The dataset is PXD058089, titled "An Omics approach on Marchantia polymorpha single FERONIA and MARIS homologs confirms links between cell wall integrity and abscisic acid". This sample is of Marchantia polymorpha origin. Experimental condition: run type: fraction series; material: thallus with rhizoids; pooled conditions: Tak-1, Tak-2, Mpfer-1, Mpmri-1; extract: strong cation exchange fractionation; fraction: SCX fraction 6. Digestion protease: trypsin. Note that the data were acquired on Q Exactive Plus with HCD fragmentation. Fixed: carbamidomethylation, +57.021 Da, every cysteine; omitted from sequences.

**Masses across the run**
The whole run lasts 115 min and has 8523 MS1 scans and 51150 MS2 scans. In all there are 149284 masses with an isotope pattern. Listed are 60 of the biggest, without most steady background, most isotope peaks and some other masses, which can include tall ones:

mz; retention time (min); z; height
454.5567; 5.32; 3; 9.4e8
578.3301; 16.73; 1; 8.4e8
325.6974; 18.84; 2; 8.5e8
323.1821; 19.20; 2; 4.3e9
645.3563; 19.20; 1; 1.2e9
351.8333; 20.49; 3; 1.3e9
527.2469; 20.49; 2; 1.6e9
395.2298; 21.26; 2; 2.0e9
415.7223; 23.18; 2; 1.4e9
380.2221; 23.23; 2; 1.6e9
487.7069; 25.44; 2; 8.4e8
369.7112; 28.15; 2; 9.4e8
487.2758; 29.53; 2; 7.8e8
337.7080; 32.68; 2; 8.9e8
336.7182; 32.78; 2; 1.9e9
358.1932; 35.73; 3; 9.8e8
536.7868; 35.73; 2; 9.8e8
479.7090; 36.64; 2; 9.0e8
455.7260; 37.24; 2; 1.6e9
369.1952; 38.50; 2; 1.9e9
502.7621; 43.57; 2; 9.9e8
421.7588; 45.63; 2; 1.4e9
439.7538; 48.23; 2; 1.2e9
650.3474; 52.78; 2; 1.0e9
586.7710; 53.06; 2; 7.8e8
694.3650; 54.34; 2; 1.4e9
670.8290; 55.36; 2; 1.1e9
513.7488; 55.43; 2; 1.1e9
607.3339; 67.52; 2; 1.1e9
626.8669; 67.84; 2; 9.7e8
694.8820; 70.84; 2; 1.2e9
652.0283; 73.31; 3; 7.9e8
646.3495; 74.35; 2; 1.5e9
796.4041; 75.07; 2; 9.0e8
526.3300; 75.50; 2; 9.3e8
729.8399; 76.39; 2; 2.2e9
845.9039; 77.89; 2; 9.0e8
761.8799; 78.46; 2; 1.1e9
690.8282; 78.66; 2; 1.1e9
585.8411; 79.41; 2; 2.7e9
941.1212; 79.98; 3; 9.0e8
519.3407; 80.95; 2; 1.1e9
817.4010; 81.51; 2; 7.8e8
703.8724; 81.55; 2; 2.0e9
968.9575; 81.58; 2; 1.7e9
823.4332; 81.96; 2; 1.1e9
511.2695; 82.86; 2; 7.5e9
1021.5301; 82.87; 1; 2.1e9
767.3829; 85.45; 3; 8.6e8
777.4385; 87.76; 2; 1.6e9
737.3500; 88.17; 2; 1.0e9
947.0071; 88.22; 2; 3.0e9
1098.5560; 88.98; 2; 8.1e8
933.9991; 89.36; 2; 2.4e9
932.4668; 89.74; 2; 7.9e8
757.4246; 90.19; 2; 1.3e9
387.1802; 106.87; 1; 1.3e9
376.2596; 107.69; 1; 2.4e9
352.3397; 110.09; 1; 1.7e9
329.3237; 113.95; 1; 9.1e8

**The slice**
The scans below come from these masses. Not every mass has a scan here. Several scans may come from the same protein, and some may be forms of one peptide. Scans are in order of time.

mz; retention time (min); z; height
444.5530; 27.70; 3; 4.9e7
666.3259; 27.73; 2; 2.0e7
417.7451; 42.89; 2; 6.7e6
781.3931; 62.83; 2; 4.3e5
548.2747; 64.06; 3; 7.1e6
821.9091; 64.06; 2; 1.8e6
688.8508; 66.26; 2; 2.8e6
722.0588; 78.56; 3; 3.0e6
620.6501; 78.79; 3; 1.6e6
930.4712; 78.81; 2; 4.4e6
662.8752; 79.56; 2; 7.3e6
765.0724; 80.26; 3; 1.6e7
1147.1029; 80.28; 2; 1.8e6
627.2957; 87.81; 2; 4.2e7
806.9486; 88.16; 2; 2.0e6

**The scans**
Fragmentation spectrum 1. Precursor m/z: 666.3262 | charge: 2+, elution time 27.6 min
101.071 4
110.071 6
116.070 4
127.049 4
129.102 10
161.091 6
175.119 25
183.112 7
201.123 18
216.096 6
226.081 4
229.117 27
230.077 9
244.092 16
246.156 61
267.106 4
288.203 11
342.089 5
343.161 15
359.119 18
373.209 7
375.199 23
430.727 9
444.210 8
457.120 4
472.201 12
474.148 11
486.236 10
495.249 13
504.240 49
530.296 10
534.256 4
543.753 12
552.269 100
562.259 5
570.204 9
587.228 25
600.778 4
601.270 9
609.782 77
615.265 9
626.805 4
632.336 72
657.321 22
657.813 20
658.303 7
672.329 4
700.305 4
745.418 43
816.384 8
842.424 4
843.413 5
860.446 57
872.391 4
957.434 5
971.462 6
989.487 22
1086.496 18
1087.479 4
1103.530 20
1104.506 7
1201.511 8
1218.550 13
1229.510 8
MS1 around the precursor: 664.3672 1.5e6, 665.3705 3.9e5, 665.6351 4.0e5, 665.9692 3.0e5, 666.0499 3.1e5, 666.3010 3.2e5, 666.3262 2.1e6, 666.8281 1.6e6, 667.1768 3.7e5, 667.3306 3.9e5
Fragment annotation:
- y1, 175.119
- y2, 246.156
- y3, 375.199
- y4, 504.240
- y5, 632.336
- y6, 745.418
- y6++, 373.209
- y7, 860.446
- y7++, 430.727
- y8, 989.487
- y8++, 495.249
- y9, 1103.530
- y9++, 552.269
- y10, 1218.550
- y10++, 609.782
- b2, 229.117
- b3, 343.161
- b4, 472.201
- b5, 587.228
- b9, 1086.496
- b9++, 543.753
- y7-NH3, 843.413
- y10-H2O++, 600.778
- y10-NH3++, 601.270
- b5-NH3, 570.204
- a2, 201.123
- a4, 444.210
- precursor-H2O++, 657.321
- precursor-NH3++, 657.813
- internal-NE-CO, 216.096
- internal-NE-H2O, 226.081
- internal-DN, 230.077
- internal-NE, 244.092
- internal-DNE, 359.119
- internal-DNED, 474.148
Likeliest peptide: LDNEDIKEEAR - almost certain, 99%
From: threonine synthase (AXG93_4031s1270, A0A176WG16)

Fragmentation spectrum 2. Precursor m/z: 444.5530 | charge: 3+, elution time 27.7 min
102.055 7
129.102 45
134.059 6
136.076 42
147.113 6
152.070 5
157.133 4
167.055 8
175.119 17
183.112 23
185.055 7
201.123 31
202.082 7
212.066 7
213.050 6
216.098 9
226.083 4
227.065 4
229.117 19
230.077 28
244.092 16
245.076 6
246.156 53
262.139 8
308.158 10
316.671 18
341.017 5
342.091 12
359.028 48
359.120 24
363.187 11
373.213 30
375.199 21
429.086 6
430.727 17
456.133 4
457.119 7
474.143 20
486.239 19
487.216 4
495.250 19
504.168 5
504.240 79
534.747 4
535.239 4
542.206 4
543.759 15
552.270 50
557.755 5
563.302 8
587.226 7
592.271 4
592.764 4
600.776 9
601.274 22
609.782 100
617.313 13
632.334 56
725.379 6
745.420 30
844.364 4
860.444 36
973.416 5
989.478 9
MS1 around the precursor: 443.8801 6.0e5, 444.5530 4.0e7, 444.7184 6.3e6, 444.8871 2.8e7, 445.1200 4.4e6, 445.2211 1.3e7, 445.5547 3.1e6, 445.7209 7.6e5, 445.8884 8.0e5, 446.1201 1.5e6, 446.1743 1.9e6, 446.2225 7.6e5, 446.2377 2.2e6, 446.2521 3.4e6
The same neutral mass as scan 1, in a different charge state and at about the same time. The peaks in common include that scan's y6, y6++, y7, y7++, y8, y8++, y9++ and y10++.
Fragment annotation:
- y1, 175.119
- y2, 246.156
- y3, 375.199
- y4, 504.240
- y5, 632.334
- y5++, 316.671
- y6, 745.420
- y6++, 373.213
- y7, 860.444
- y7++, 430.727
- y8, 989.478
- y8++, 495.250
- y9++, 552.270
- y10++, 609.782
- b2, 229.117
- b5, 587.226
- y4-NH3, 487.216
- y5-NH3++, 308.158
- y10-H2O++, 600.776
- y10-NH3++, 601.274
- b9-H2O++, 534.747
- b9-NH3++, 535.239
- a2, 201.123
- internal-DN-CO, 202.082
- internal-NE-CO, 216.098
- internal-NE-H2O, 226.083
- internal-ED-H2O, 227.065
- internal-DN, 230.077
- internal-NE, 244.092
- internal-ED, 245.076
- internal-DNE, 359.120
- internal-DNED, 474.143
- imm(E), 102.055
Likeliest peptide: LDNEDIKEEAR - almost certain, 99%
From: threonine synthase (AXG93_4031s1270, A0A176WG16)

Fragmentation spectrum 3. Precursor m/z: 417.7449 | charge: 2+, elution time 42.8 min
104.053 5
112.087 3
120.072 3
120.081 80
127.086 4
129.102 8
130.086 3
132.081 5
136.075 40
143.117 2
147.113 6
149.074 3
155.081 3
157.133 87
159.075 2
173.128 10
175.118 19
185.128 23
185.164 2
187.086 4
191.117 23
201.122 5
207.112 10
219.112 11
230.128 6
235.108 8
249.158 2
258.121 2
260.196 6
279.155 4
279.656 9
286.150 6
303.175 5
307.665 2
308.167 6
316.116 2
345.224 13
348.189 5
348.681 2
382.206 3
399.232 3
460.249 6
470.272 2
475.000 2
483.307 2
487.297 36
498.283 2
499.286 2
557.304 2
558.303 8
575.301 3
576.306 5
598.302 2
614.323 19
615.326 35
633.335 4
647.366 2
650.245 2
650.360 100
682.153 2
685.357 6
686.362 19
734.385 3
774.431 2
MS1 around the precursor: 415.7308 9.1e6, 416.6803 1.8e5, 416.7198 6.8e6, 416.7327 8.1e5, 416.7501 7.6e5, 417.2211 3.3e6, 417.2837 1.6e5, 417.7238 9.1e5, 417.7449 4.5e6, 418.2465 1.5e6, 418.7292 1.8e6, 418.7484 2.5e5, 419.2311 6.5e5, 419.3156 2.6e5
Fragment annotation:
- y1, 175.118
- y2, 303.175
- y4, 487.297
- y5, 650.360
- b2, 185.128
- b3, 348.189
- y2-NH3, 286.150
- y3-NH3, 399.232
- y4-NH3, 470.272
- y5-NH3, 633.335
- a2, 157.133
- internal-YA-CO, 207.112
- internal-YA, 235.108
- imm(R-NH3), 112.087
- imm(Y), 136.075
Likeliest peptide: AIYALQR - less likely, 35%
From: threonine synthase (AXG93_4031s1270, A0A176WG16), if the peptide is right

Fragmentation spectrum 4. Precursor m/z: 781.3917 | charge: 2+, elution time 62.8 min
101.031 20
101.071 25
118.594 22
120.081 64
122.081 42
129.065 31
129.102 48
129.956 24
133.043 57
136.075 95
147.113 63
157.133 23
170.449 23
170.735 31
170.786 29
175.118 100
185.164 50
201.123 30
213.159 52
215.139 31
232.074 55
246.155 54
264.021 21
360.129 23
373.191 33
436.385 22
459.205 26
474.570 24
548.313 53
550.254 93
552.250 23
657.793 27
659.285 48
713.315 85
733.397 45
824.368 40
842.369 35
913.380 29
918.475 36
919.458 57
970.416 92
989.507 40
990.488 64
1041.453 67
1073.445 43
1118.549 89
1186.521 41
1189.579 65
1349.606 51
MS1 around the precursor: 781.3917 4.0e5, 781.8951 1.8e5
Fragment annotation:
- y1, 175.118
- y4, 548.313
- y6, 733.397
- y8, 919.458
- y9, 990.488
- y10, 1118.549
- y11, 1189.579
- y12, 1349.606
- b2, 213.159
- b3, 373.191
- a2, 185.164
- internal-CAQ, 360.129
- imm(Q), 101.071
- imm(C(cam)), 133.043
- imm(Y), 136.075
Likeliest peptide: LVCAQAAN[Deamidated]ANPLYR - more likely than not, 80%; LVCAQ[Deamidated]AANANPLYR - less likely, 15%
From: threonine synthase (AXG93_4031s1270, A0A176WG16)

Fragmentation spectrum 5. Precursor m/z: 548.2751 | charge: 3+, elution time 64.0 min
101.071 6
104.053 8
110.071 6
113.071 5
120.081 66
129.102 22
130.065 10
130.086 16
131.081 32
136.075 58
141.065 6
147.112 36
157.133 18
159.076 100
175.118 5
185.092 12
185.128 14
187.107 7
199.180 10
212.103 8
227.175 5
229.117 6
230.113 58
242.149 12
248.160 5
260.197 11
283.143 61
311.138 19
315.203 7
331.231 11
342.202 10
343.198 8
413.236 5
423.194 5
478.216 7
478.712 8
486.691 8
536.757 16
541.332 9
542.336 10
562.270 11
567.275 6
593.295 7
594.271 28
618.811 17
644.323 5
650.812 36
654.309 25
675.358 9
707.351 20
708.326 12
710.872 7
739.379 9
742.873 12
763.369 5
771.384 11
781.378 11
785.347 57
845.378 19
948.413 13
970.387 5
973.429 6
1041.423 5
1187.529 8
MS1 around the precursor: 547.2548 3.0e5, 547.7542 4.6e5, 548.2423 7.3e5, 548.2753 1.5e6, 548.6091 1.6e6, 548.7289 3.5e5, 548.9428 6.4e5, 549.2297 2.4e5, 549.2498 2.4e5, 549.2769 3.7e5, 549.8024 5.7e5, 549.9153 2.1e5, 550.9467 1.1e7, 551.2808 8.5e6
Fragment annotation:
- y1, 147.112
- y2, 260.197
- y3, 331.231
- y5, 593.295
- y6, 708.326
- y7, 845.378
- y7++, 423.194
- y8, 973.429
- y9++, 536.757
- y10, 1187.529
- y10++, 594.271
- y11++, 650.812
- y12++, 707.351
- y13++, 742.873
- y14++, 771.384
- b2, 159.076
- b3, 230.113
- b4, 343.198
- y1-H2O, 129.102
- y1-NH3, 130.086
- y6-CH4SO, 644.323
- y7-CH4SO, 781.378
- y8-H2O++, 478.216
- y8-NH3++, 478.712
- y10-CH4SO++, 562.270
- y11-CH4SO++, 618.811
- y12-CH4SO++, 675.358
- y13-CH4SO++, 710.872
- y14-CH4SO++, 739.379
- b2-H2O, 141.065
- b3-H2O, 212.103
- a2, 131.081
- a4, 315.203
- internal-AL-CO, 157.133
- internal-AL, 185.128
- internal-LL-CO, 199.180
- internal-LL, 227.175
- internal-LD, 229.117
- internal-GAL, 242.149
- internal-LLD, 342.202
- internal-ALLD, 413.236
- imm(Q), 101.071
- imm(M), 104.053
- imm(H), 110.071
Likeliest peptide: TGALLDVQHDM[Oxidation]DALK - almost certain, 99%
From: threonine synthase (AXG93_4031s1270, A0A176WG16)
Probably mixed in: FYMSGDFTK, 2+, precursor 548.24. Ions: y2 248.160, b2 311.138, y5 567.275, y6 654.309, y7 785.347, y8 948.413

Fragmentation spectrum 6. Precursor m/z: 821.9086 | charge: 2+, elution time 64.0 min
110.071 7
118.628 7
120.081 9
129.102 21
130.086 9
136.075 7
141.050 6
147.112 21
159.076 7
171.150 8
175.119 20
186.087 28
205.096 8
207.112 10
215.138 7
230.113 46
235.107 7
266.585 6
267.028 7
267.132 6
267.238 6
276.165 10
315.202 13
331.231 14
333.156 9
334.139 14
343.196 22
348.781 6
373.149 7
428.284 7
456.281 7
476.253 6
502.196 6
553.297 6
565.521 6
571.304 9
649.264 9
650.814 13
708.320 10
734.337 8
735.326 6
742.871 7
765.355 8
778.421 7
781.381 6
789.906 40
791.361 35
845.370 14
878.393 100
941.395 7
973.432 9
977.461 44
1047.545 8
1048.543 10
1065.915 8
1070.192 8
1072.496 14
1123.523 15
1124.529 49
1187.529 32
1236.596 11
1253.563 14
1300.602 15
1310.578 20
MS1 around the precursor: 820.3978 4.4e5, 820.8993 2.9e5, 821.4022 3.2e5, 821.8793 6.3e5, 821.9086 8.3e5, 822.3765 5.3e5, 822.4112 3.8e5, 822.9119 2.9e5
The same neutral mass as scan 5, at another charge and at about the same time. The peaks in common include that scan's y1, y3, y6, y7, y8, y10, y11++ and y13++.
Fragment annotation:
- y1, 147.112
- y3, 331.231
- y6, 708.320
- y7, 845.370
- y8, 973.432
- y9, 1072.496
- y10, 1187.529
- y11, 1300.602
- y11++, 650.814
- y13++, 742.871
- b2, 159.076
- b3, 230.113
- b4, 343.196
- b5, 456.281
- b6, 571.304
- y1-H2O, 129.102
- y1-NH3, 130.086
- y7-CH4SO, 781.381
- b6-H2O, 553.297
- a4, 315.202
- a5, 428.284
- precursor-CH4SO++, 789.906
- imm(H), 110.071
Likeliest peptide: TGALLDVQHDM[Oxidation]DALK - almost certain, 99%
From: threonine synthase (AXG93_4031s1270, A0A176WG16)

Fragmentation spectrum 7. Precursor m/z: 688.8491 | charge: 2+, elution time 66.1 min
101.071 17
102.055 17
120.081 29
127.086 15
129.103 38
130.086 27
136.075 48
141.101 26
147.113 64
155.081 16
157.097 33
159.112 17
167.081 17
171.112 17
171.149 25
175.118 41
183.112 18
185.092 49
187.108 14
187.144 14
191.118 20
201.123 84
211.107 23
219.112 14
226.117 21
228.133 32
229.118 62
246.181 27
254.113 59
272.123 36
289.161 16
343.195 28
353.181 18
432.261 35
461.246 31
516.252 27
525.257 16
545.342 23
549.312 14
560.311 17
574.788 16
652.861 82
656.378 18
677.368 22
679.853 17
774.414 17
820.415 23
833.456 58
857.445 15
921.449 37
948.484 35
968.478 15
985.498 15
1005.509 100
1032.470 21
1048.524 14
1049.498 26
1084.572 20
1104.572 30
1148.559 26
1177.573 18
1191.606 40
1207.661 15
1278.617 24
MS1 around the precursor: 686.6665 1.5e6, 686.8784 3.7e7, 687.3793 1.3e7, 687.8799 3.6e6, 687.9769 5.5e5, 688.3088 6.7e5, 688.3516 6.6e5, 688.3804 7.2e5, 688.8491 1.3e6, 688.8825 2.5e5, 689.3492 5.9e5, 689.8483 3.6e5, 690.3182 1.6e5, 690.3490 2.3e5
Fragment annotation:
- y1, 147.113
- y2, 246.181
- y3, 432.261
- y4, 545.342
- y6, 774.414
- y7, 921.449
- y8, 1049.498
- y8++, 525.257
- y9, 1148.559
- y9++, 574.788
- b2, 229.118
- y1-H2O, 129.103
- y1-NH3, 130.086
- y7-CH4SO, 857.445
- y8-NH3, 1032.470
- y8-H2O++, 516.252
- y9-CH4SO, 1084.572
- b2-H2O, 211.107
- a1, 102.055
- a2, 201.123
- imm(Q), 101.071
Likeliest peptide: EVVQM[Oxidation]NDLWVK - almost certain, 99%
From: threonine synthase (AXG93_4031s1270, A0A176WG16)

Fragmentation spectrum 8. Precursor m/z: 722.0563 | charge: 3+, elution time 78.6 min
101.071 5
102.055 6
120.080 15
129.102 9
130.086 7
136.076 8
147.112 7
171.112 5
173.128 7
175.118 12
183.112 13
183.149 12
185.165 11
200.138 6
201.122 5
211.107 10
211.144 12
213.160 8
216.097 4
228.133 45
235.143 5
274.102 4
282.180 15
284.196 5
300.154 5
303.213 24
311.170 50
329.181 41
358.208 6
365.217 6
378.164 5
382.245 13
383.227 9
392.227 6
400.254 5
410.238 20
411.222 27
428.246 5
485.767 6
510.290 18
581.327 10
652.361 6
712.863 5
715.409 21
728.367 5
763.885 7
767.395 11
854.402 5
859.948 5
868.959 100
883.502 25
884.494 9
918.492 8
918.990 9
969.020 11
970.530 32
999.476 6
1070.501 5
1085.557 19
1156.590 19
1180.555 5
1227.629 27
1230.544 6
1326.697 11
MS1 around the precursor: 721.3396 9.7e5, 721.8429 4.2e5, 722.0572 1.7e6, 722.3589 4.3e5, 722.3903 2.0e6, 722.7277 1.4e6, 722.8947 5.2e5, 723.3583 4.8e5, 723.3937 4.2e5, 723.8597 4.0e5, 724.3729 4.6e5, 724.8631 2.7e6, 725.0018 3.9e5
Fragment annotation:
- y1, 175.118
- y2, 303.213
- y6, 715.409
- y6++, 358.208
- y8, 883.502
- y9, 970.530
- y9++, 485.767
- y10, 1085.557
- y11, 1156.590
- y12, 1227.629
- y13, 1326.697
- y14++, 728.367
- y15++, 763.885
- y17++, 868.959
- y18++, 918.492
- y19++, 969.020
- b2, 228.133
- b3, 329.181
- b4, 428.246
- y17-H2O++, 859.948
- b2-NH3, 211.107
- b3-H2O, 311.170
- b4-H2O, 410.238
- b4-NH3, 411.222
- a2, 200.138
- a4, 400.254
- internal-VA, 171.112
- internal-TV-CO, 173.128
- internal-TV-H2O, 183.112
- internal-PL-CO, 183.149
- internal-TV, 201.122
- internal-PL, 211.144
- internal-NT, 216.097
- internal-ADS, 274.102
- internal-PLA, 282.180
- internal-AEV, 300.154
- internal-PLAEV, 510.290
- internal-PLAEVA, 581.327
- imm(E), 102.055
- y18++ M+1, 918.990
Likeliest peptide: LNTVPLAEVAADSPAPISDKR - almost certain, 99%
From: threonine synthase (AXG93_4031s1270, A0A176WG16)

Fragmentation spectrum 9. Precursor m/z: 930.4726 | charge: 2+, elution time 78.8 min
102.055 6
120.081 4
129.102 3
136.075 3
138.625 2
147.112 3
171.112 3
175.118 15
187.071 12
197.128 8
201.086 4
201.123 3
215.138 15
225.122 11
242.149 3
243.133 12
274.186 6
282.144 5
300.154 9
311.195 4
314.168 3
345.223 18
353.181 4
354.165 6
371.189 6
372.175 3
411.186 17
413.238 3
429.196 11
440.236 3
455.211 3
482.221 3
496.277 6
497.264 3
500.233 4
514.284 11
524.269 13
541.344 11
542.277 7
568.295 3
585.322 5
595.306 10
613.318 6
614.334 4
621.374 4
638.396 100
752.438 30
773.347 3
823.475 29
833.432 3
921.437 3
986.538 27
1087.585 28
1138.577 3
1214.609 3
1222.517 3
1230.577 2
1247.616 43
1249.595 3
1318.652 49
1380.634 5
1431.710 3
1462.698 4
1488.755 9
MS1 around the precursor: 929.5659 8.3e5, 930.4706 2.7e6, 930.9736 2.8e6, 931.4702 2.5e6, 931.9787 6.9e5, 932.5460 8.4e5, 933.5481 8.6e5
Fragment annotation:
- y1, 175.118
- y2, 274.186
- y3, 345.223
- y5, 541.344
- y6, 638.396
- y7, 752.438
- y8, 823.475
- y9, 986.538
- y10, 1087.585
- y11, 1247.616
- y12, 1318.652
- y14, 1488.755
- b2, 243.133
- b3, 372.175
- b4, 429.196
- b5, 542.277
- b6, 613.318
- b7, 773.347
- y6-NH3, 621.374
- b2-H2O, 225.122
- b3-H2O, 354.165
- b4-H2O, 411.186
- b5-H2O, 524.269
- b6-H2O, 595.306
- a1, 102.055
- a2, 215.138
- a5, 514.284
- a6, 585.322
- internal-GL, 171.112
- internal-EG, 187.071
- internal-PV, 197.128
- internal-GLA, 242.149
- internal-LEG-H2O, 282.144
- internal-LEG, 300.154
- internal-EGLA, 371.189
- internal-LEGL, 413.238
- imm(Y), 136.075
Likeliest peptide: ELEGLACTYANPPVAVR - almost certain, 99%
From: threonine synthase (AXG93_4031s1270, A0A176WG16)

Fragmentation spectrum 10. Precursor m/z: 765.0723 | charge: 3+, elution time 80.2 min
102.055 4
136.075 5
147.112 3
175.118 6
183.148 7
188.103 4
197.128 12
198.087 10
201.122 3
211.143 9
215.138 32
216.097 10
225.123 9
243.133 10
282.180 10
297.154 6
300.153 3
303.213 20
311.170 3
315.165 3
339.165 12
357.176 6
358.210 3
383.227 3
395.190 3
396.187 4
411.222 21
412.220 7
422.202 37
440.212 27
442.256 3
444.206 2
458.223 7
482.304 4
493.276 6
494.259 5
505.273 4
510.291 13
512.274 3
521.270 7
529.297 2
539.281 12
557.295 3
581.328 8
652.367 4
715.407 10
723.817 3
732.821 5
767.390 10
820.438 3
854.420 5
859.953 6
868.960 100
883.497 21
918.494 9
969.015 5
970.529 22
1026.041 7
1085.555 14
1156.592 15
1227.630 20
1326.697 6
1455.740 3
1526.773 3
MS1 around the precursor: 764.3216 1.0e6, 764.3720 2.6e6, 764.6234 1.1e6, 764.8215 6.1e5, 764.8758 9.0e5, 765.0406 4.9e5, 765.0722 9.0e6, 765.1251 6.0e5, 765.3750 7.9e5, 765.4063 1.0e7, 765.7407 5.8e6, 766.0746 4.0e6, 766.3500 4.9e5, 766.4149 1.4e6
Against scan 8, the neutral mass is about 129.05 Da heavier. The peaks in common include that scan's y9, y10, y11, y12, y13, y17++, y18++ and y19++. Moved by the same mass: that scan's b2 to 357.176 (b3 here), b3 to 458.223 (b4 here), b4 to 557.295 (b5 here).
Fragment annotation:
- y1, 175.118
- y2, 303.213
- y4, 505.273
- y6, 715.407
- y6++, 358.210
- y8, 883.497
- y8++, 442.256
- y9, 970.529
- y10, 1085.555
- y11, 1156.592
- y12, 1227.630
- y13, 1326.697
- y14, 1455.740
- y15, 1526.773
- y16++, 820.438
- y17++, 868.960
- y18++, 918.494
- y19++, 969.015
- y20++, 1026.041
- b2, 243.133
- b3, 357.176
- b4, 458.223
- b5, 557.295
- y17-H2O++, 859.953
- b2-H2O, 225.123
- b3-H2O, 339.165
- b4-H2O, 440.212
- b5-H2O, 539.281
- a1, 102.055
- a2, 215.138
- a5, 529.297
- internal-PL-CO, 183.148
- internal-NT-CO, 188.103
- internal-VP, 197.128
- internal-NT-H2O, 198.087
- internal-TV, 201.122
- internal-PL, 211.143
- internal-NT, 216.097
- internal-PLA, 282.180
- internal-NTV-H2O, 297.154
- internal-AEV, 300.153
- internal-NTV, 315.165
- internal-PLAE, 411.222
- internal-NTVP, 412.220
- internal-PLAEV, 510.291
- internal-PLAEVA, 581.328
Likeliest peptide: ELNTVPLAEVAADSPAPISDKR - almost certain, 99%
From: threonine synthase (AXG93_4031s1270, A0A176WG16)

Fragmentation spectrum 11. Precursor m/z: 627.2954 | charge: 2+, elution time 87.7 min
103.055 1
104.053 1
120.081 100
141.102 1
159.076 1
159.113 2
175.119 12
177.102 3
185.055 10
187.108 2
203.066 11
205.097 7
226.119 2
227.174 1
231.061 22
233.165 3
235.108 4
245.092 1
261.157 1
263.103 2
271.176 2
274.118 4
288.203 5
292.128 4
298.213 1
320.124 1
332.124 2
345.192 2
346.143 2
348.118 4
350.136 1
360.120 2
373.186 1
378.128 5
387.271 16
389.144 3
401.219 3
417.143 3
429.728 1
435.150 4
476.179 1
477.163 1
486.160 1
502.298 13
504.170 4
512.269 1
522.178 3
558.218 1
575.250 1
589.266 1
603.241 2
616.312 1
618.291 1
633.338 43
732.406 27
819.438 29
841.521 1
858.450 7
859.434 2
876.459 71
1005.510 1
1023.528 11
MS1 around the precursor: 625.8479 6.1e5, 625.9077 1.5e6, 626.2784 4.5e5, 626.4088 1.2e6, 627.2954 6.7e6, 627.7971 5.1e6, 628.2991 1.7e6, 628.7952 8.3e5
Fragment annotation:
- y1, 175.119
- y2, 288.203
- y3, 387.271
- y4, 502.298
- y5, 633.338
- y6, 732.406
- y7, 819.438
- y8, 876.459
- y9, 1023.528
- y9++, 512.269
- b2, 231.061
- b3, 378.128
- b4, 435.150
- b5, 522.178
- y2-NH3, 271.176
- y5-NH3, 616.312
- y7-H2O++, 401.219
- y8-H2O, 858.450
- y8-NH3, 859.434
- y8-H2O++, 429.728
- y9-H2O, 1005.510
- b3-H2O, 360.120
- b4-H2O, 417.143
- b5-H2O, 504.170
- b6-H2O, 603.241
- a2, 203.066
- a3, 350.136
- precursor-H2O++, 618.291
- internal-SV-CO, 159.113
- internal-FG-CO, 177.102
- internal-SV, 187.108
- internal-FG, 205.097
- internal-DF-CO, 235.108
- internal-DF, 263.103
- internal-FGS-H2O, 274.118
- internal-FGS, 292.128
- internal-DFG, 320.124
- internal-VMD, 346.143
- imm(M), 104.053
- imm(F), 120.081
Likeliest peptide: DDFGSVMDVLR - almost certain, 99%
From: threonine synthase (AXG93_4031s1270, A0A176WG16)

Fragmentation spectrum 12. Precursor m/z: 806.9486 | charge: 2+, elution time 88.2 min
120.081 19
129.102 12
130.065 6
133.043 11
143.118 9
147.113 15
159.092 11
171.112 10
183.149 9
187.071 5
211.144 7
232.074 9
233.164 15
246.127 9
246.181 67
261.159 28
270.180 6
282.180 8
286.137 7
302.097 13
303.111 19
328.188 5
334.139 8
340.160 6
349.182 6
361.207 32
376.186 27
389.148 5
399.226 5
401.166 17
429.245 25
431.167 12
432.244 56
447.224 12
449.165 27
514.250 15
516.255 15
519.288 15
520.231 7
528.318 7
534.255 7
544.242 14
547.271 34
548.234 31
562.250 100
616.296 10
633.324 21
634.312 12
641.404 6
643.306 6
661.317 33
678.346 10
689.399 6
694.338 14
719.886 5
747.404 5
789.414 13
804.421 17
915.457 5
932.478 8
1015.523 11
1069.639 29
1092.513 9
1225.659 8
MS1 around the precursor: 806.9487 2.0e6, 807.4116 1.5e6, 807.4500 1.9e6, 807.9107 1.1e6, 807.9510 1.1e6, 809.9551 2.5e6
Fragment annotation:
- y1, 147.113
- y2, 261.159
- y4, 429.245
- y6, 689.399
- y10, 1069.639
- b2, 232.074
- b3, 303.111
- b5, 431.167
- y1-H2O, 129.102
- b8-H2O, 694.338
- a1, 133.043
- imm(F), 120.081
Likeliest peptide: CAAAGIPAIVFLPANK - almost certain, 99%
From: threonine synthase (AXG93_4031s1270, A0A176WG16)

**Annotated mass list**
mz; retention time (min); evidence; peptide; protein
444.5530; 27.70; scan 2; LDNEDIKEEAR; threonine synthase (A0A176WG16)
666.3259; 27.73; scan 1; LDNEDIKEEAR; threonine synthase (A0A176WG16)
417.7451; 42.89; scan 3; AIYALQR (only a guess); threonine synthase (A0A176WG16), if the peptide is right
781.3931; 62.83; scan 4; LVCAQAAN[Deamidated]ANPLYR (site uncertain); threonine synthase (A0A176WG16)
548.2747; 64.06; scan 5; TGALLDVQHDM[Oxidation]DALK; threonine synthase (A0A176WG16)
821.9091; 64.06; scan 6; TGALLDVQHDM[Oxidation]DALK; threonine synthase (A0A176WG16)
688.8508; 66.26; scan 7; EVVQM[Oxidation]NDLWVK; threonine synthase (A0A176WG16)
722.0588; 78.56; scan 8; LNTVPLAEVAADSPAPISDKR; threonine synthase (A0A176WG16)
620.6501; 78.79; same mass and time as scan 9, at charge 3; ELEGLACTYANPPVAVR; threonine synthase (A0A176WG16)
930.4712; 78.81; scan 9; ELEGLACTYANPPVAVR; threonine synthase (A0A176WG16)
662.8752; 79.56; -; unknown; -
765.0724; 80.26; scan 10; ELNTVPLAEVAADSPAPISDKR; threonine synthase (A0A176WG16)
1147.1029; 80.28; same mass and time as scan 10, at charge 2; ELNTVPLAEVAADSPAPISDKR; threonine synthase (A0A176WG16)
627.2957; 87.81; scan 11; DDFGSVMDVLR; threonine synthase (A0A176WG16)
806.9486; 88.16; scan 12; CAAAGIPAIVFLPANK; threonine synthase (A0A176WG16)

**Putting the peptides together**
- Scans 1, 2, 4, 5, 6, 7, 8, 9, 10, 11 and 12: 9 peptides of threonine synthase (AXG93_4031s1270, A0A176WG16). These scans cover residues 73-105, 144-158, 219-229, 280-295, 399-412 and 526-553 of its 600 residues. Scan 3 may belong here too.